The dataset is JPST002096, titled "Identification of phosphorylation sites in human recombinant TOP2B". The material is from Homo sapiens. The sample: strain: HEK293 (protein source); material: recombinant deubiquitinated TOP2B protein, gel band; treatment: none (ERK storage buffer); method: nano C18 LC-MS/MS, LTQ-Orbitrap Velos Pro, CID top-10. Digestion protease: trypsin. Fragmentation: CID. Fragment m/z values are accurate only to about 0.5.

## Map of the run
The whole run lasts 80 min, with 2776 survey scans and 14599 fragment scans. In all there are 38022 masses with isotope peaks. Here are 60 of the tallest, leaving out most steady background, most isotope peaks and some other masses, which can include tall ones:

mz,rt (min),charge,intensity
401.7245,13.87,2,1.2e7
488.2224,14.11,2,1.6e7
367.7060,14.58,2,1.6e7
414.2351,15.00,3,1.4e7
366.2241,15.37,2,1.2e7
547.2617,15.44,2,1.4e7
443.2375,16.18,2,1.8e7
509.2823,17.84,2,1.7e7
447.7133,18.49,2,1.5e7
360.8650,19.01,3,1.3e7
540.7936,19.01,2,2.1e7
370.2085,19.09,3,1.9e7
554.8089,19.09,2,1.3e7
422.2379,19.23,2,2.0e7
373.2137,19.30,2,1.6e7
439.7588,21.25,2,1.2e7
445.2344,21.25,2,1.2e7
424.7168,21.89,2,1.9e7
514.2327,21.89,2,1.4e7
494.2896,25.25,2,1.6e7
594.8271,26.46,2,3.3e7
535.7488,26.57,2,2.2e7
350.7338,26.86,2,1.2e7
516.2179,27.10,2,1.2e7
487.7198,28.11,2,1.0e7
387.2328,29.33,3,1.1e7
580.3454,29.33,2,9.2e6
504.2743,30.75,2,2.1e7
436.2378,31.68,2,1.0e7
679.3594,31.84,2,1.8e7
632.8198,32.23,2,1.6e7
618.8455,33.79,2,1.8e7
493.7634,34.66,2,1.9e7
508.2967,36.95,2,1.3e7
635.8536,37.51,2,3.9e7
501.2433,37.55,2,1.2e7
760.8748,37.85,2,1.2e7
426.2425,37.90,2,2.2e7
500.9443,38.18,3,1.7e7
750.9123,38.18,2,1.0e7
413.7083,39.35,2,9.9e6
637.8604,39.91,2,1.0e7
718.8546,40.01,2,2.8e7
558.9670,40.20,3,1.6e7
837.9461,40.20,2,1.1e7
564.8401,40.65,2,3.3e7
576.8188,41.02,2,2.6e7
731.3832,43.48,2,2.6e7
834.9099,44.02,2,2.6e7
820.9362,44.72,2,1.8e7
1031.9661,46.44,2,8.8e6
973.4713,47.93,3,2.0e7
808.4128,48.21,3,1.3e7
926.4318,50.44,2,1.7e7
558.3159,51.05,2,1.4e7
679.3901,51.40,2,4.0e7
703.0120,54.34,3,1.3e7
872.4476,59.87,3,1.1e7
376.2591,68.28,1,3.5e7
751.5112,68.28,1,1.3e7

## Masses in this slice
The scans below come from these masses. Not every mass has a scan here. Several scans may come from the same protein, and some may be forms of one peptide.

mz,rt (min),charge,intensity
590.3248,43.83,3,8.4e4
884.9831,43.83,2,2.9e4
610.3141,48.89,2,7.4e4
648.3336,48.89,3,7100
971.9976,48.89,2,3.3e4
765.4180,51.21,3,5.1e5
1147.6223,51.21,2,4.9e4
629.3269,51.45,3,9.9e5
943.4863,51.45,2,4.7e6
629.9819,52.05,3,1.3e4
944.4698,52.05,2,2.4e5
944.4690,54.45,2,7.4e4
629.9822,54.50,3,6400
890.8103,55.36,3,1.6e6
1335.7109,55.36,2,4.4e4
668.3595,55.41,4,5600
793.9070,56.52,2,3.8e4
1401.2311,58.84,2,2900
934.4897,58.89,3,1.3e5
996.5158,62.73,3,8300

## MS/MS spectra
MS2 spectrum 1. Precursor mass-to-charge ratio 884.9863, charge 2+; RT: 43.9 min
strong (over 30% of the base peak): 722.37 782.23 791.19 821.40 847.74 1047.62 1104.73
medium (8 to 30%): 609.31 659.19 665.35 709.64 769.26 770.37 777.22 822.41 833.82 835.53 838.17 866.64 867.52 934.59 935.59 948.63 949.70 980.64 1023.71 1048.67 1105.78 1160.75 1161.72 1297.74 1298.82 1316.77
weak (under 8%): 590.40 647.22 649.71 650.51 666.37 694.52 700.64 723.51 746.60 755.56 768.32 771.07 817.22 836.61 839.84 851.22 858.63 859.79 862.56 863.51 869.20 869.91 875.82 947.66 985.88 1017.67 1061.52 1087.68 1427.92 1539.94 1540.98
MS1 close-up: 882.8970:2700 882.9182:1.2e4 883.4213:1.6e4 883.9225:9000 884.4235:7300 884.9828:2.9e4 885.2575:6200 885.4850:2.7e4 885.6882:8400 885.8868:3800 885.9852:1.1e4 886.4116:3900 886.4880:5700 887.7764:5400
Assignment: TQLEHILLRPDTYIG
Est. probability: 99%
Source protein: DNA topoisomerase 2-beta (TOP2B, Q02880) (or a close relative)
Ion assignments: b14^2 (847.74) | b13^2 (791.19) | y9 (1047.62) | b9 (1104.73) | y7 (821.40) | b6 (722.37) | b8 (948.63) | y9+i (1048.67) | y8 (934.59) | y10 (1160.75) | b9+i (1105.78) | y11 (1297.74) | b7 (835.53) | b5 (609.31) | y7+i (822.41) | y6 (665.35) | y10+i (1161.72) | y11+i (1298.82) | b8+i (949.70) | y8+i (935.59) | b12^2 (709.64) | b11 (1316.77) | b6+i (723.51) | b7+i (836.61) | a6 (694.52) | y13+i (1540.98) | y6+i (666.37) | b9-NH3 (1087.68) | y13 (1539.94)

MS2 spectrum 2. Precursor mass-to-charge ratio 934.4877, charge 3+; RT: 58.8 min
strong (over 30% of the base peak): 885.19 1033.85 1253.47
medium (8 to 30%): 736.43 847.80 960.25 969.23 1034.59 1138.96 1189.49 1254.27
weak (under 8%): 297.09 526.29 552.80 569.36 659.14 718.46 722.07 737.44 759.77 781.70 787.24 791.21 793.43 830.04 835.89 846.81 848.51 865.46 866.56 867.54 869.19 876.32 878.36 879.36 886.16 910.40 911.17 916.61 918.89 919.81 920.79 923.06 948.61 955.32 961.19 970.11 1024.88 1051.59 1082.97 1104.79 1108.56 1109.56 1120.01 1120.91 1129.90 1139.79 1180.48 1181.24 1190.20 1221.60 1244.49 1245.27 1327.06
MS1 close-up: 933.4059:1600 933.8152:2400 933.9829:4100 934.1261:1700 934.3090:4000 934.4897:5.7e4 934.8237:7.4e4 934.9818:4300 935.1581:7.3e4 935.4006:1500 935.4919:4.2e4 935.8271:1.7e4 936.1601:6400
Assignment: TQLEHILLRPDTYIGSVEPLTQFM
Est. probability: 99%
Source protein: DNA topoisomerase 2-beta (TOP2B, Q02880)
Ion assignments: b18^2 (1033.85) | b23^3 (885.19) | b22^2 (1253.47) | y6 (736.43) | y9-NH3 (1034.59) | b17-H2O^2 (960.25) | b14^2 (847.80) | b20^2 (1138.96) | b17^2 (969.23) | b21^2 (1189.49) | y7 (865.46) | y6+i (737.44) | b13^2 (791.21) | y10 (1108.56) | b15^2 (876.32) | b23^2 (1327.06) | y7+i (866.56) | b16^2 (919.81) | y7-NH3 (848.51) | y10+i (1109.56) | b11^2 (659.14) | b9^2 (552.80)

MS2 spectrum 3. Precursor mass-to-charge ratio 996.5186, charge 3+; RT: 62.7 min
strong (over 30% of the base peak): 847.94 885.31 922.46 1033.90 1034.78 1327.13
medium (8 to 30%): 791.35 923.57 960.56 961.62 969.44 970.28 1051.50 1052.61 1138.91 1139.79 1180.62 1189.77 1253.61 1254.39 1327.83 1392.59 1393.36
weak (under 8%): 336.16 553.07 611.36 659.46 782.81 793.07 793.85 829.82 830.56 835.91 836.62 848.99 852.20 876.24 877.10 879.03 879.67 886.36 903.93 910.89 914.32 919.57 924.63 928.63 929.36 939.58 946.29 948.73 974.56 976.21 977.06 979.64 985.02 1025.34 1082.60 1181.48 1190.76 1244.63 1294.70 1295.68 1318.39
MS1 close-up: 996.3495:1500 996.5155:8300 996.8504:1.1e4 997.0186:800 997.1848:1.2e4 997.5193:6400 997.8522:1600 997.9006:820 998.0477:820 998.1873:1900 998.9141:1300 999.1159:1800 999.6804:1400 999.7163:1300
Relative to scan 2, this peptide measures about 186.09 Da heavier. Shared peaks include scan 2's b14^2, b15^2, b16^2, b17^2, b18^2, b20^2, b22^2 and b23^2. Moved by the same mass: that scan's y6 to 922.46 (y7 here), y7 to 1051.50 (y8 here), y10 to 1294.70 (y11 here).
Assignment: TQLEHILLRPDTYIGSVEPLTQFMW
Est. probability: 99%
Source protein: DNA topoisomerase 2-beta (TOP2B, Q02880)
Ion assignments: b18^2 (1033.90) | b14^2 (847.94) | b23^2 (1327.13) | y7 (922.46) | b17^2 (969.44) | b22^2 (1253.61) | b24^2 (1392.59) | b20^2 (1138.91) | y7+i (923.57) | y8 (1051.50) | b13^2 (791.35) | y8+i (1052.61) | b21-NH3^2 or b21-H2O^2 (1180.62) | y11+i (1295.68) | y11 (1294.70) | b15^2 (876.24) | b16^2 (919.57) | b8 (948.73) | b9^2 (553.07) | y2 (336.16) | y4 (611.36)

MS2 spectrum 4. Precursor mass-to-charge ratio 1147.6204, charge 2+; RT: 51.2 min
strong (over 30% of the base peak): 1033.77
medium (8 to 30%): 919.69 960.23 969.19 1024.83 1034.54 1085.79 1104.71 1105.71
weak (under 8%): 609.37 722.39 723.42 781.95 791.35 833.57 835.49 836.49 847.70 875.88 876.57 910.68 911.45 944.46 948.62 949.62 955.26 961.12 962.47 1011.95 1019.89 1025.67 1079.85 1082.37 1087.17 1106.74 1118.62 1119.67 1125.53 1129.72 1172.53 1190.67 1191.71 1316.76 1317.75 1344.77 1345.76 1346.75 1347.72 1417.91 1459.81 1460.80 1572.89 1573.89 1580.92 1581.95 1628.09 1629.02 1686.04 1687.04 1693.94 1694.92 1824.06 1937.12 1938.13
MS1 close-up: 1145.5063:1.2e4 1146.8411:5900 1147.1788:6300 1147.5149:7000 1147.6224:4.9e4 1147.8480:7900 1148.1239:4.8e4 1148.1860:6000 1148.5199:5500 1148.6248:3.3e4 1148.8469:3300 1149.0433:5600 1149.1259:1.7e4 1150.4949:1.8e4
Compared with scan 2, the neutral mass is about 507.22 Da lighter. Recurring here: that scan's b16^2, b17^2 and b18^2.
Assignment: TQLEHILLRPDTYIGSVEPL
Est. probability: 99%
Source protein: DNA topoisomerase 2-beta (TOP2B, Q02880)
Ion assignments: b18^2 (1033.77) | b9 (1104.71) | b17-H2O^2 (960.23) | b17^2 (969.19) | b16^2 (919.69) | b9+i (1105.71) | y12 (1346.75) | b14 (1693.94) | b8 (948.62) | b11 (1316.76) | y14 (1572.89) | b6 (722.39) | y12+i (1347.72) | b14+i (1694.92) | y14+i (1573.89) | b11+i (1317.75) | y11 (1190.67) | y13 (1459.81) | b7 (835.49) | b17+i (1938.13) | b17 (1937.12) | b8+i (949.62) | b13 (1580.92) | y11+i (1191.71) | b6+i (723.42) | y13+i (1460.80) | b5 (609.37) | b13+i (1581.95) | b7+i (836.49)

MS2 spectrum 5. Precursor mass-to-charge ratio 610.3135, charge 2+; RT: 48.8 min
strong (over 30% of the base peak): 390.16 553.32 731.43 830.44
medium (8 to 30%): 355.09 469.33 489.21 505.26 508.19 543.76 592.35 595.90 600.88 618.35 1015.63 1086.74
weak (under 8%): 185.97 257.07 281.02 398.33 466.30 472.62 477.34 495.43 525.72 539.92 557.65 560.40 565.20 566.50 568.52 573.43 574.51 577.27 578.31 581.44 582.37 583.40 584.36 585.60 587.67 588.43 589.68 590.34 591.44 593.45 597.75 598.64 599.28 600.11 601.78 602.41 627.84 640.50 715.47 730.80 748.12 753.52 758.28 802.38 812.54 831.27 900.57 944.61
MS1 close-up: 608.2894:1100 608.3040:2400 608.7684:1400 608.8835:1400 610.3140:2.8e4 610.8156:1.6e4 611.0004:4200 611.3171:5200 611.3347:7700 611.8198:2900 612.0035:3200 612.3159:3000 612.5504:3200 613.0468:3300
Assignment: IFDEILVNAAD
Est. probability: 99%
Source protein: DNA topoisomerase 2-beta (TOP2B, Q02880) (or a close relative)
Ion assignments: b7 (830.44) | b6 (731.43) | y4 (390.16) | y5 (489.21) | b5 (618.35) | b9 (1015.63) | b4 (505.26) | b10 (1086.74) | y6 (602.41) | b7+i (831.27) | b8 (944.61) | b7-H2O (812.54) | y7 (715.47) | a4 (477.34) | y6-H2O (584.36)

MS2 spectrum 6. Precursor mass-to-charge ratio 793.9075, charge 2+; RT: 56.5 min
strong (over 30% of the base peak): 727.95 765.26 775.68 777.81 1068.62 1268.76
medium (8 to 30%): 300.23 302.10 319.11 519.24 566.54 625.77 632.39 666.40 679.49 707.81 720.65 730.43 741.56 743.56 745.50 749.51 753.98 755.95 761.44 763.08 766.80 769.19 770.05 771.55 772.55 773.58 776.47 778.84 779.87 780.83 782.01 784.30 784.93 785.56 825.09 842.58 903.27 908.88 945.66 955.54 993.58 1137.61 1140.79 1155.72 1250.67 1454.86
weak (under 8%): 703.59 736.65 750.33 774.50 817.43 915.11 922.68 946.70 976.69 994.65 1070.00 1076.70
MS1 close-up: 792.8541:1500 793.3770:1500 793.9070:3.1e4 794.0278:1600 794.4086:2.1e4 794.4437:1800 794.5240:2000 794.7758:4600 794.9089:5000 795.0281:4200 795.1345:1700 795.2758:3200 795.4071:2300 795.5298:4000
Assignment: VSIDPESNIISIWN
Est. probability: 99%
Source protein: DNA topoisomerase 2-beta (TOP2B, Q02880)
Ion assignments: b12 (1268.76) | b10 (1068.62) | y2 (319.11) | y4 (519.24) | y6 (745.50) | b12-H2O (1250.67) | precursor-H2O^2 (784.93) | b13 (1454.86) | y2-NH3 (302.10) | b11 (1155.72) | y5 (632.39) | b8 or y7-NH3 (842.58) | b9 (955.54) | b11-H2O (1137.61) | b3 (300.23)

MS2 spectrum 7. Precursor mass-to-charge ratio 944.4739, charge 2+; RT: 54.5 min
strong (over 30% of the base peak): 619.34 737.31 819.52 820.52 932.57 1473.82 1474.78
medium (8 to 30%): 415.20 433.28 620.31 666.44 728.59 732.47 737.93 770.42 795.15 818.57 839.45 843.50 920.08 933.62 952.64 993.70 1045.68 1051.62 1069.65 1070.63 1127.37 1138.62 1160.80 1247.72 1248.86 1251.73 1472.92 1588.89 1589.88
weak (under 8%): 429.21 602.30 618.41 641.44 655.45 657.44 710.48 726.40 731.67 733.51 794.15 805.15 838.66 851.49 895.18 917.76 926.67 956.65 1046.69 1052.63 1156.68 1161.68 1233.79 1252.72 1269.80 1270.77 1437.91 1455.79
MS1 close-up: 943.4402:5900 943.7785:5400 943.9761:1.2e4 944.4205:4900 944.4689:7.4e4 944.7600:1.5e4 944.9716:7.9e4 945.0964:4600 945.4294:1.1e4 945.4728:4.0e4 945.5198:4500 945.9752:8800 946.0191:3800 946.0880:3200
Assignment: VSIDPESN[Deamidated]IISIWNN[Deamidated]GK
Est. probability: 85%
Other possibilities: VSIDPESN[Deamidated]IISIWN[Deamidated]NGK, 15%
Source protein: DNA topoisomerase 2-beta (TOP2B, Q02880)
Ion assignments, taking the likeliest candidate: y7 (819.52) | y5 (619.34) | y13 (1473.82) | y13^2 (737.31) | y8 (932.57) | y13+i (1474.78) | y7+i (820.52) | b10 (1069.65) | y11 (1247.72) | y14^2 (795.15) | b12-H2O (1251.73) | y5+i (620.31) | y6 (732.47) | b4 or y4-H2O (415.20) | y8+i (933.62) | b10-H2O (1051.62) | y9 (1045.68) | y14 (1588.89) | y10 (1160.80) | y13-H2O^2 or b7 (728.59) | b11-H2O (1138.62) | y11+i (1248.86) | b10+i (1070.63) | y14+i (1589.88) | y4 (433.28) | b8 (843.50) | y10+i (1161.68) | b11 (1156.68) | y15^2 (851.49) | y9+i (1046.69) | b12 (1269.80) | y5-NH3 (602.30) | y6+i (733.51) | b9 (956.65) | b6 (641.44) | b12+i (1270.77) | y16^2 (895.18) | b13-H2O (1437.91) | b7-H2O (710.48)

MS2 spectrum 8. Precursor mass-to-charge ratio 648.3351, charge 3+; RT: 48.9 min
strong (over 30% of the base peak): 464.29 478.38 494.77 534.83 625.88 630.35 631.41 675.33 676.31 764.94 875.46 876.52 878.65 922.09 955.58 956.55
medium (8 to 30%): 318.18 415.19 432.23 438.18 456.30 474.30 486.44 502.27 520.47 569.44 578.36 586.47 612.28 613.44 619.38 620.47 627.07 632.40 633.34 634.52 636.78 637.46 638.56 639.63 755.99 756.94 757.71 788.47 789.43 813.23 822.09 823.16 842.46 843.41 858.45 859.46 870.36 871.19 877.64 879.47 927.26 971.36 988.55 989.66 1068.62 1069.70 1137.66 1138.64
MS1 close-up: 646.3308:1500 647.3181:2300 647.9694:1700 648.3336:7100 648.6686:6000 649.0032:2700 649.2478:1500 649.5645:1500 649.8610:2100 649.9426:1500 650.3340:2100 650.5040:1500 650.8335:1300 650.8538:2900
Against scan 6, this peptide measures about 356.18 Da heavier. Recurring here: that scan's b9 and b10. Moved by the same mass: scan 6's y2 to 675.33 (y6 here), y4 to 875.46 (y8 here), y5 to 988.55 (y9 here).
Assignment: VSIDPESNIISIWNNGKG
Est. probability: 99%
Source protein: DNA topoisomerase 2-beta (TOP2B, Q02880)
Ion assignments: y8 (875.46) | y6 (675.33) | b9 (955.58) | b10^2 (534.83) | b12-H2O^2 (625.88) | b9^2 (478.38) | y9^2 (494.77) | y14^2 (764.94) | y6+i (676.31) | y8+i (876.52) | b9+i (956.55) | b4 (415.19) | y8-NH3 (858.45) | b11-H2O^2 (569.44) | y7 (788.47) | b10 (1068.62) | y9 (988.55) | b11^2 (578.36) | y8-NH3+i (859.46) | y9+i (989.66) | y7+i (789.43) | b10+i (1069.70)

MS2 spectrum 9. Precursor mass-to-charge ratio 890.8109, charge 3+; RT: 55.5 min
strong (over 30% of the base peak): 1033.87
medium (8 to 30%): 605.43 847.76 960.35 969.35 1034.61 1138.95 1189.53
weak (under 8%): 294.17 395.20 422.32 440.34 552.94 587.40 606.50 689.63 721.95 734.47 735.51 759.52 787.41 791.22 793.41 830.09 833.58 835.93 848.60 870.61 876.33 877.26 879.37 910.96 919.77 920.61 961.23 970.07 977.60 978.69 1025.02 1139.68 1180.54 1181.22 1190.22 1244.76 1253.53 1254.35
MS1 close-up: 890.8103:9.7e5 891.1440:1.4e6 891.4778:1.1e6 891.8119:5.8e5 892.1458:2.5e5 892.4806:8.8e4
Relative to scan 2, the neutral mass is about 131.03 Da lighter. Shared peaks include scan 2's b13^2, b14^2, b15^2, b16^2, b17^2, b18^2, b20^2 and b21^2. Shifted by that mass: scan 2's y6 to 605.43 (y5 here), y7 to 734.47 (y6 here), y10 to 977.60 (y9 here).
Assignment: TQLEHILLRPDTYIGSVEPLTQF
Est. probability: 99%
Source protein: DNA topoisomerase 2-beta (TOP2B, Q02880)
Ion assignments: b18^2 (1033.87) | b20^2 (1138.95) | b21^2 (1189.53) | b17^2 (969.35) | y5 (605.43) | b14^2 (847.76) | b17-H2O^2 (960.35) | b21^3 (793.41) | b13^2 (791.22) | y6 (734.47) | b16^2 (919.77) | y5+i (606.50) | b19^3 (721.95) | y9 (977.60) | y2 (294.17) | b15^2 (876.33) | y6+i (735.51) | y9+i (978.69)

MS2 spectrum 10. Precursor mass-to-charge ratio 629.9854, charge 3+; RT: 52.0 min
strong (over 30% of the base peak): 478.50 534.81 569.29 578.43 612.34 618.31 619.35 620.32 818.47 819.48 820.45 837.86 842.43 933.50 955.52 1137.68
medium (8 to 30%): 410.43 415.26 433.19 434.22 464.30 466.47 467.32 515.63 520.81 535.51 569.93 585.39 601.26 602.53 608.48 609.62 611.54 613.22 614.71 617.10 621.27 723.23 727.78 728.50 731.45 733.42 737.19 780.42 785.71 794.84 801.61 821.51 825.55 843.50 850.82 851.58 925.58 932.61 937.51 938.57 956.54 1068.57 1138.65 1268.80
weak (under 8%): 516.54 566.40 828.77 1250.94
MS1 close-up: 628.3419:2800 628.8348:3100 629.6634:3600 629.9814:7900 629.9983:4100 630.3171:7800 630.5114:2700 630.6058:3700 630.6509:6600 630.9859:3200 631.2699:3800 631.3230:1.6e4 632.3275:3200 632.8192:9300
Against scan 8, this peptide measures about 55.05 Da lighter. The peaks in common include that scan's b4, b9, b9^2, b10, b10^2 and b11^2. Shifted by that mass, divided by the ion's charge: that scan's y6 to 620.32 (y5 here), y7 to 733.42 (y6 here), y8 to 820.45 (y7 here), y9 to 933.50 (y8 here), y9^2 to 467.32 (y8^2 here).
Assignment: VSIDPESNIISIWN[Deamidated]N[Deamidated]GK
Est. probability: 95%
Source protein: DNA topoisomerase 2-beta (TOP2B, Q02880)
Ion assignments: y7 (820.45) | b9 (955.52) | y5 (620.32) | b10^2 (534.81) | b8 (842.43) | b11^2 (578.43) | y8 (933.50) | b9^2 (478.50) | b11-H2O^2 (569.29) | b10 (1068.57) | b9+i (956.54) | y6 (733.42) | y7+i (821.51) | y5+i (621.27) | b4 (415.26) | y8^2 (467.32) | b8+i (843.50) | b9-H2O (937.51) | b14^2 (785.71) | y15^2 (851.58) | y14^2 (794.84) | y4 (434.22) | b12 (1268.80)

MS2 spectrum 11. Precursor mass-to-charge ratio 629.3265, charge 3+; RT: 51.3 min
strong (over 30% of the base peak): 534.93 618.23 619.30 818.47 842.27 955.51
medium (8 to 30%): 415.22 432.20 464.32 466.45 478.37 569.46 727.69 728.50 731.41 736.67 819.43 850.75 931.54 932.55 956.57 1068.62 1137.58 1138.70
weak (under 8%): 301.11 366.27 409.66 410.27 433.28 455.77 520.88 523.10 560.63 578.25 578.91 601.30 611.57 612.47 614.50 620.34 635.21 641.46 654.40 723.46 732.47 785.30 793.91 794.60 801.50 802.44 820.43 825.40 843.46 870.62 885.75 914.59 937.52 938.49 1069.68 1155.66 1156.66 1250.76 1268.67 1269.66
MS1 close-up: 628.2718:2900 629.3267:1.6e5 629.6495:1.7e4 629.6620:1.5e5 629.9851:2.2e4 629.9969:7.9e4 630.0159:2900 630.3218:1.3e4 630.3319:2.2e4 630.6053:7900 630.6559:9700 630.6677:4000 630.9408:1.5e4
Compared with scan 10, this peptide measures about 1.98 Da lighter. Shared peaks include scan 10's b4, b9, b9^2, b10, b10^2, b11^2 and b12.
Assignment: VSIDPESNIISIWNNGK
Est. probability: 99%
Source protein: DNA topoisomerase 2-beta (TOP2B, Q02880)
Ion assignments: y5 (618.23) | y7 (818.47) | b9 (955.51) | b15^2 (842.27) | b10^2 (534.93) | y5+i (619.30) | b11-H2O^2 (569.46) | y7+i (819.43) | b11-H2O (1137.58) | b9^2 (478.37) | y8 (931.54) | y4 (432.20) | b9+i (956.57) | y6 (731.41) | y8^2 (466.45) | y13-H2O^2 or b13^2 (727.69) | y13^2 (736.67) | b11-H2O+i (1138.70) | b4 (415.22) | b10 (1068.62) | y8+i (932.55) | y15^2 (850.75) | b11 (1155.66) | y6+i (732.47) | y7-NH3 (801.50) | b11^2 (578.25) | b9-H2O (937.52) | b10+i (1069.68) | b12 (1268.67) | b8-NH3 (825.40) | y6^2 (366.27) | y5-NH3 (601.30) | y4+i (433.28) | b6 (641.46) | y14^2 (793.91) | b12-H2O (1250.76) | b12+i (1269.66) | b16^2 (870.62) | y7-NH3+i (802.44) | b11+i (1156.66)

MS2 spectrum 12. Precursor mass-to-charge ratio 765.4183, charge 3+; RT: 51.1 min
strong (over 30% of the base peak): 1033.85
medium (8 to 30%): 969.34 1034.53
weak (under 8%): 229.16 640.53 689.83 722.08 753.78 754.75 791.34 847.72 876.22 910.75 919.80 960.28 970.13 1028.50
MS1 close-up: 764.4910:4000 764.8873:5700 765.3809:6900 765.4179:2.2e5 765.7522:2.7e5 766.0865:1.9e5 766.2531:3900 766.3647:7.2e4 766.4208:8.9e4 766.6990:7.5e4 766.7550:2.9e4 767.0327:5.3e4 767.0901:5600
The same neutral mass as scan 4, in a different charge state and at about the same time. Recurring here: scan 4's b16^2, b17^2 and b18^2.
Assignment: TQLEHILLRPDTYIGSVEPL
Est. probability: 90%
Source protein: DNA topoisomerase 2-beta (TOP2B, Q02880)
Ion assignments: b18^2 (1033.85) | b17^2 (969.34) | b14^2 (847.72) | b16^2 (919.80) | y2 (229.16) | b16-H2O^2 (910.75)

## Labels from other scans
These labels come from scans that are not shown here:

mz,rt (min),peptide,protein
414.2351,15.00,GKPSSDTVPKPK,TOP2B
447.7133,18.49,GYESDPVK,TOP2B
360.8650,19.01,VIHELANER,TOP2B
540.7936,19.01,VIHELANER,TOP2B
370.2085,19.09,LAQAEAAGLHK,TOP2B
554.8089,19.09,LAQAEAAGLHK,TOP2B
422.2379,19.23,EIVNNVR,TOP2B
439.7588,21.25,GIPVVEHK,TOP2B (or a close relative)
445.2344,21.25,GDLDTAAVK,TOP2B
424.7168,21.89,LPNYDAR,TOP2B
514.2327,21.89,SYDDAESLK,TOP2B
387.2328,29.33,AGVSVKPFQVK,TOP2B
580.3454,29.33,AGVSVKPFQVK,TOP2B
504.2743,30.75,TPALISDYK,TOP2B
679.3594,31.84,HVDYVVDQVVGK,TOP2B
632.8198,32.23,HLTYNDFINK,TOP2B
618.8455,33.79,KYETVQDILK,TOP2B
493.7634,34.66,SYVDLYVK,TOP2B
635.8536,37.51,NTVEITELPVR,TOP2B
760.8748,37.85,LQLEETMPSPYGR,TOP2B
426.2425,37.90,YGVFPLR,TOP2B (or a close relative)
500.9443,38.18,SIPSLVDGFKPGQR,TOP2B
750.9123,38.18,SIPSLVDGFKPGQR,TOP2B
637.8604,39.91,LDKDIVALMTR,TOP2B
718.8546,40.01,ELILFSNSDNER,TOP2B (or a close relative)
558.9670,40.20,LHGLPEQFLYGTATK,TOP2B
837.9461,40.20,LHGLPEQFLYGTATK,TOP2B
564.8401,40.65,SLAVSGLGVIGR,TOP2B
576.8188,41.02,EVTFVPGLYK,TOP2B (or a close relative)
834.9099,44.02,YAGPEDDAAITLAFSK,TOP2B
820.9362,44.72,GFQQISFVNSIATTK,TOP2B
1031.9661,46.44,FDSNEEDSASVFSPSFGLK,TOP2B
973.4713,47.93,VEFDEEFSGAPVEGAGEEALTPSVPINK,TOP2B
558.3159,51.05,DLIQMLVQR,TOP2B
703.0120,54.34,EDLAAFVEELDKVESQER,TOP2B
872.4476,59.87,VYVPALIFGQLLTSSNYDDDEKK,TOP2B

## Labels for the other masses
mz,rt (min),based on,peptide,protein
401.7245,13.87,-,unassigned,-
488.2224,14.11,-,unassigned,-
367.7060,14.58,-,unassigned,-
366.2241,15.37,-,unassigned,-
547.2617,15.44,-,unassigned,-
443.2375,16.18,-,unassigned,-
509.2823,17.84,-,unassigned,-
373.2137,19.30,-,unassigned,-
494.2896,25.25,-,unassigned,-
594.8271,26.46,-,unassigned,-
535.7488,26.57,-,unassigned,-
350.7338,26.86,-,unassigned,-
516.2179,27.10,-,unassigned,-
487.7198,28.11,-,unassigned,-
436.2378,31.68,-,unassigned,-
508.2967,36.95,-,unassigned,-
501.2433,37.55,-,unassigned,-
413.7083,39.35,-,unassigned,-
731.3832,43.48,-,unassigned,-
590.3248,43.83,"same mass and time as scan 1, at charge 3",TQLEHILLRPDTYIG,TOP2B (or a close relative)
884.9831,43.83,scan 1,TQLEHILLRPDTYIG,TOP2B (or a close relative)
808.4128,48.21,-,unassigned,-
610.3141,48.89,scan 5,IFDEILVNAAD,TOP2B (or a close relative)
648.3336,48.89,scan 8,VSIDPESNIISIWNNGKG,TOP2B
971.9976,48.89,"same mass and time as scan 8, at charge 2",VSIDPESNIISIWNNGKG,TOP2B
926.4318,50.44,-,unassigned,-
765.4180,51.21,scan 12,TQLEHILLRPDTYIGSVEPL,TOP2B
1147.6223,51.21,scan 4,TQLEHILLRPDTYIGSVEPL,TOP2B
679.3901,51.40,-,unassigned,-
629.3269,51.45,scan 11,VSIDPESNIISIWNNGK,TOP2B
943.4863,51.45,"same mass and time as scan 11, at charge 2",VSIDPESNIISIWNNGK,TOP2B
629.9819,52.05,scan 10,VSIDPESNIISIWN[Deamidated]N[Deamidated]GK,TOP2B
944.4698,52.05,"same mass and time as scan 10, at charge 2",VSIDPESNIISIWN[Deamidated]N[Deamidated]GK,TOP2B
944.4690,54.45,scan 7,VSIDPESN[Deamidated]IISIWNN[Deamidated]GK (site uncertain),TOP2B
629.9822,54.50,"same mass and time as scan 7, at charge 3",VSIDPESN[Deamidated]IISIWNN[Deamidated]GK (site uncertain),TOP2B
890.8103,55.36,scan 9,TQLEHILLRPDTYIGSVEPLTQF,TOP2B
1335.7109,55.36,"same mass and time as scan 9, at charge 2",TQLEHILLRPDTYIGSVEPLTQF,TOP2B
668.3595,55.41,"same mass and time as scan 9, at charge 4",TQLEHILLRPDTYIGSVEPLTQF,TOP2B
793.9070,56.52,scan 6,VSIDPESNIISIWN,TOP2B
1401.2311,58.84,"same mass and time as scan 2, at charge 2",TQLEHILLRPDTYIGSVEPLTQFM,TOP2B
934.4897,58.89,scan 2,TQLEHILLRPDTYIGSVEPLTQFM,TOP2B
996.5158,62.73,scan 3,TQLEHILLRPDTYIGSVEPLTQFMW,TOP2B
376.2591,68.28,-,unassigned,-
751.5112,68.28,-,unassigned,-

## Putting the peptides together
- Scans 1, 2, 3, 4, 5, 6, 7, 8, 9, 10, 11 and 12: 9 peptides of DNA topoisomerase 2-beta (TOP2B, Q02880). These scans cover residues 59-83, 105-115 and 128-145 of its 1626 residues. 2 of the peptides could also come from a close relative.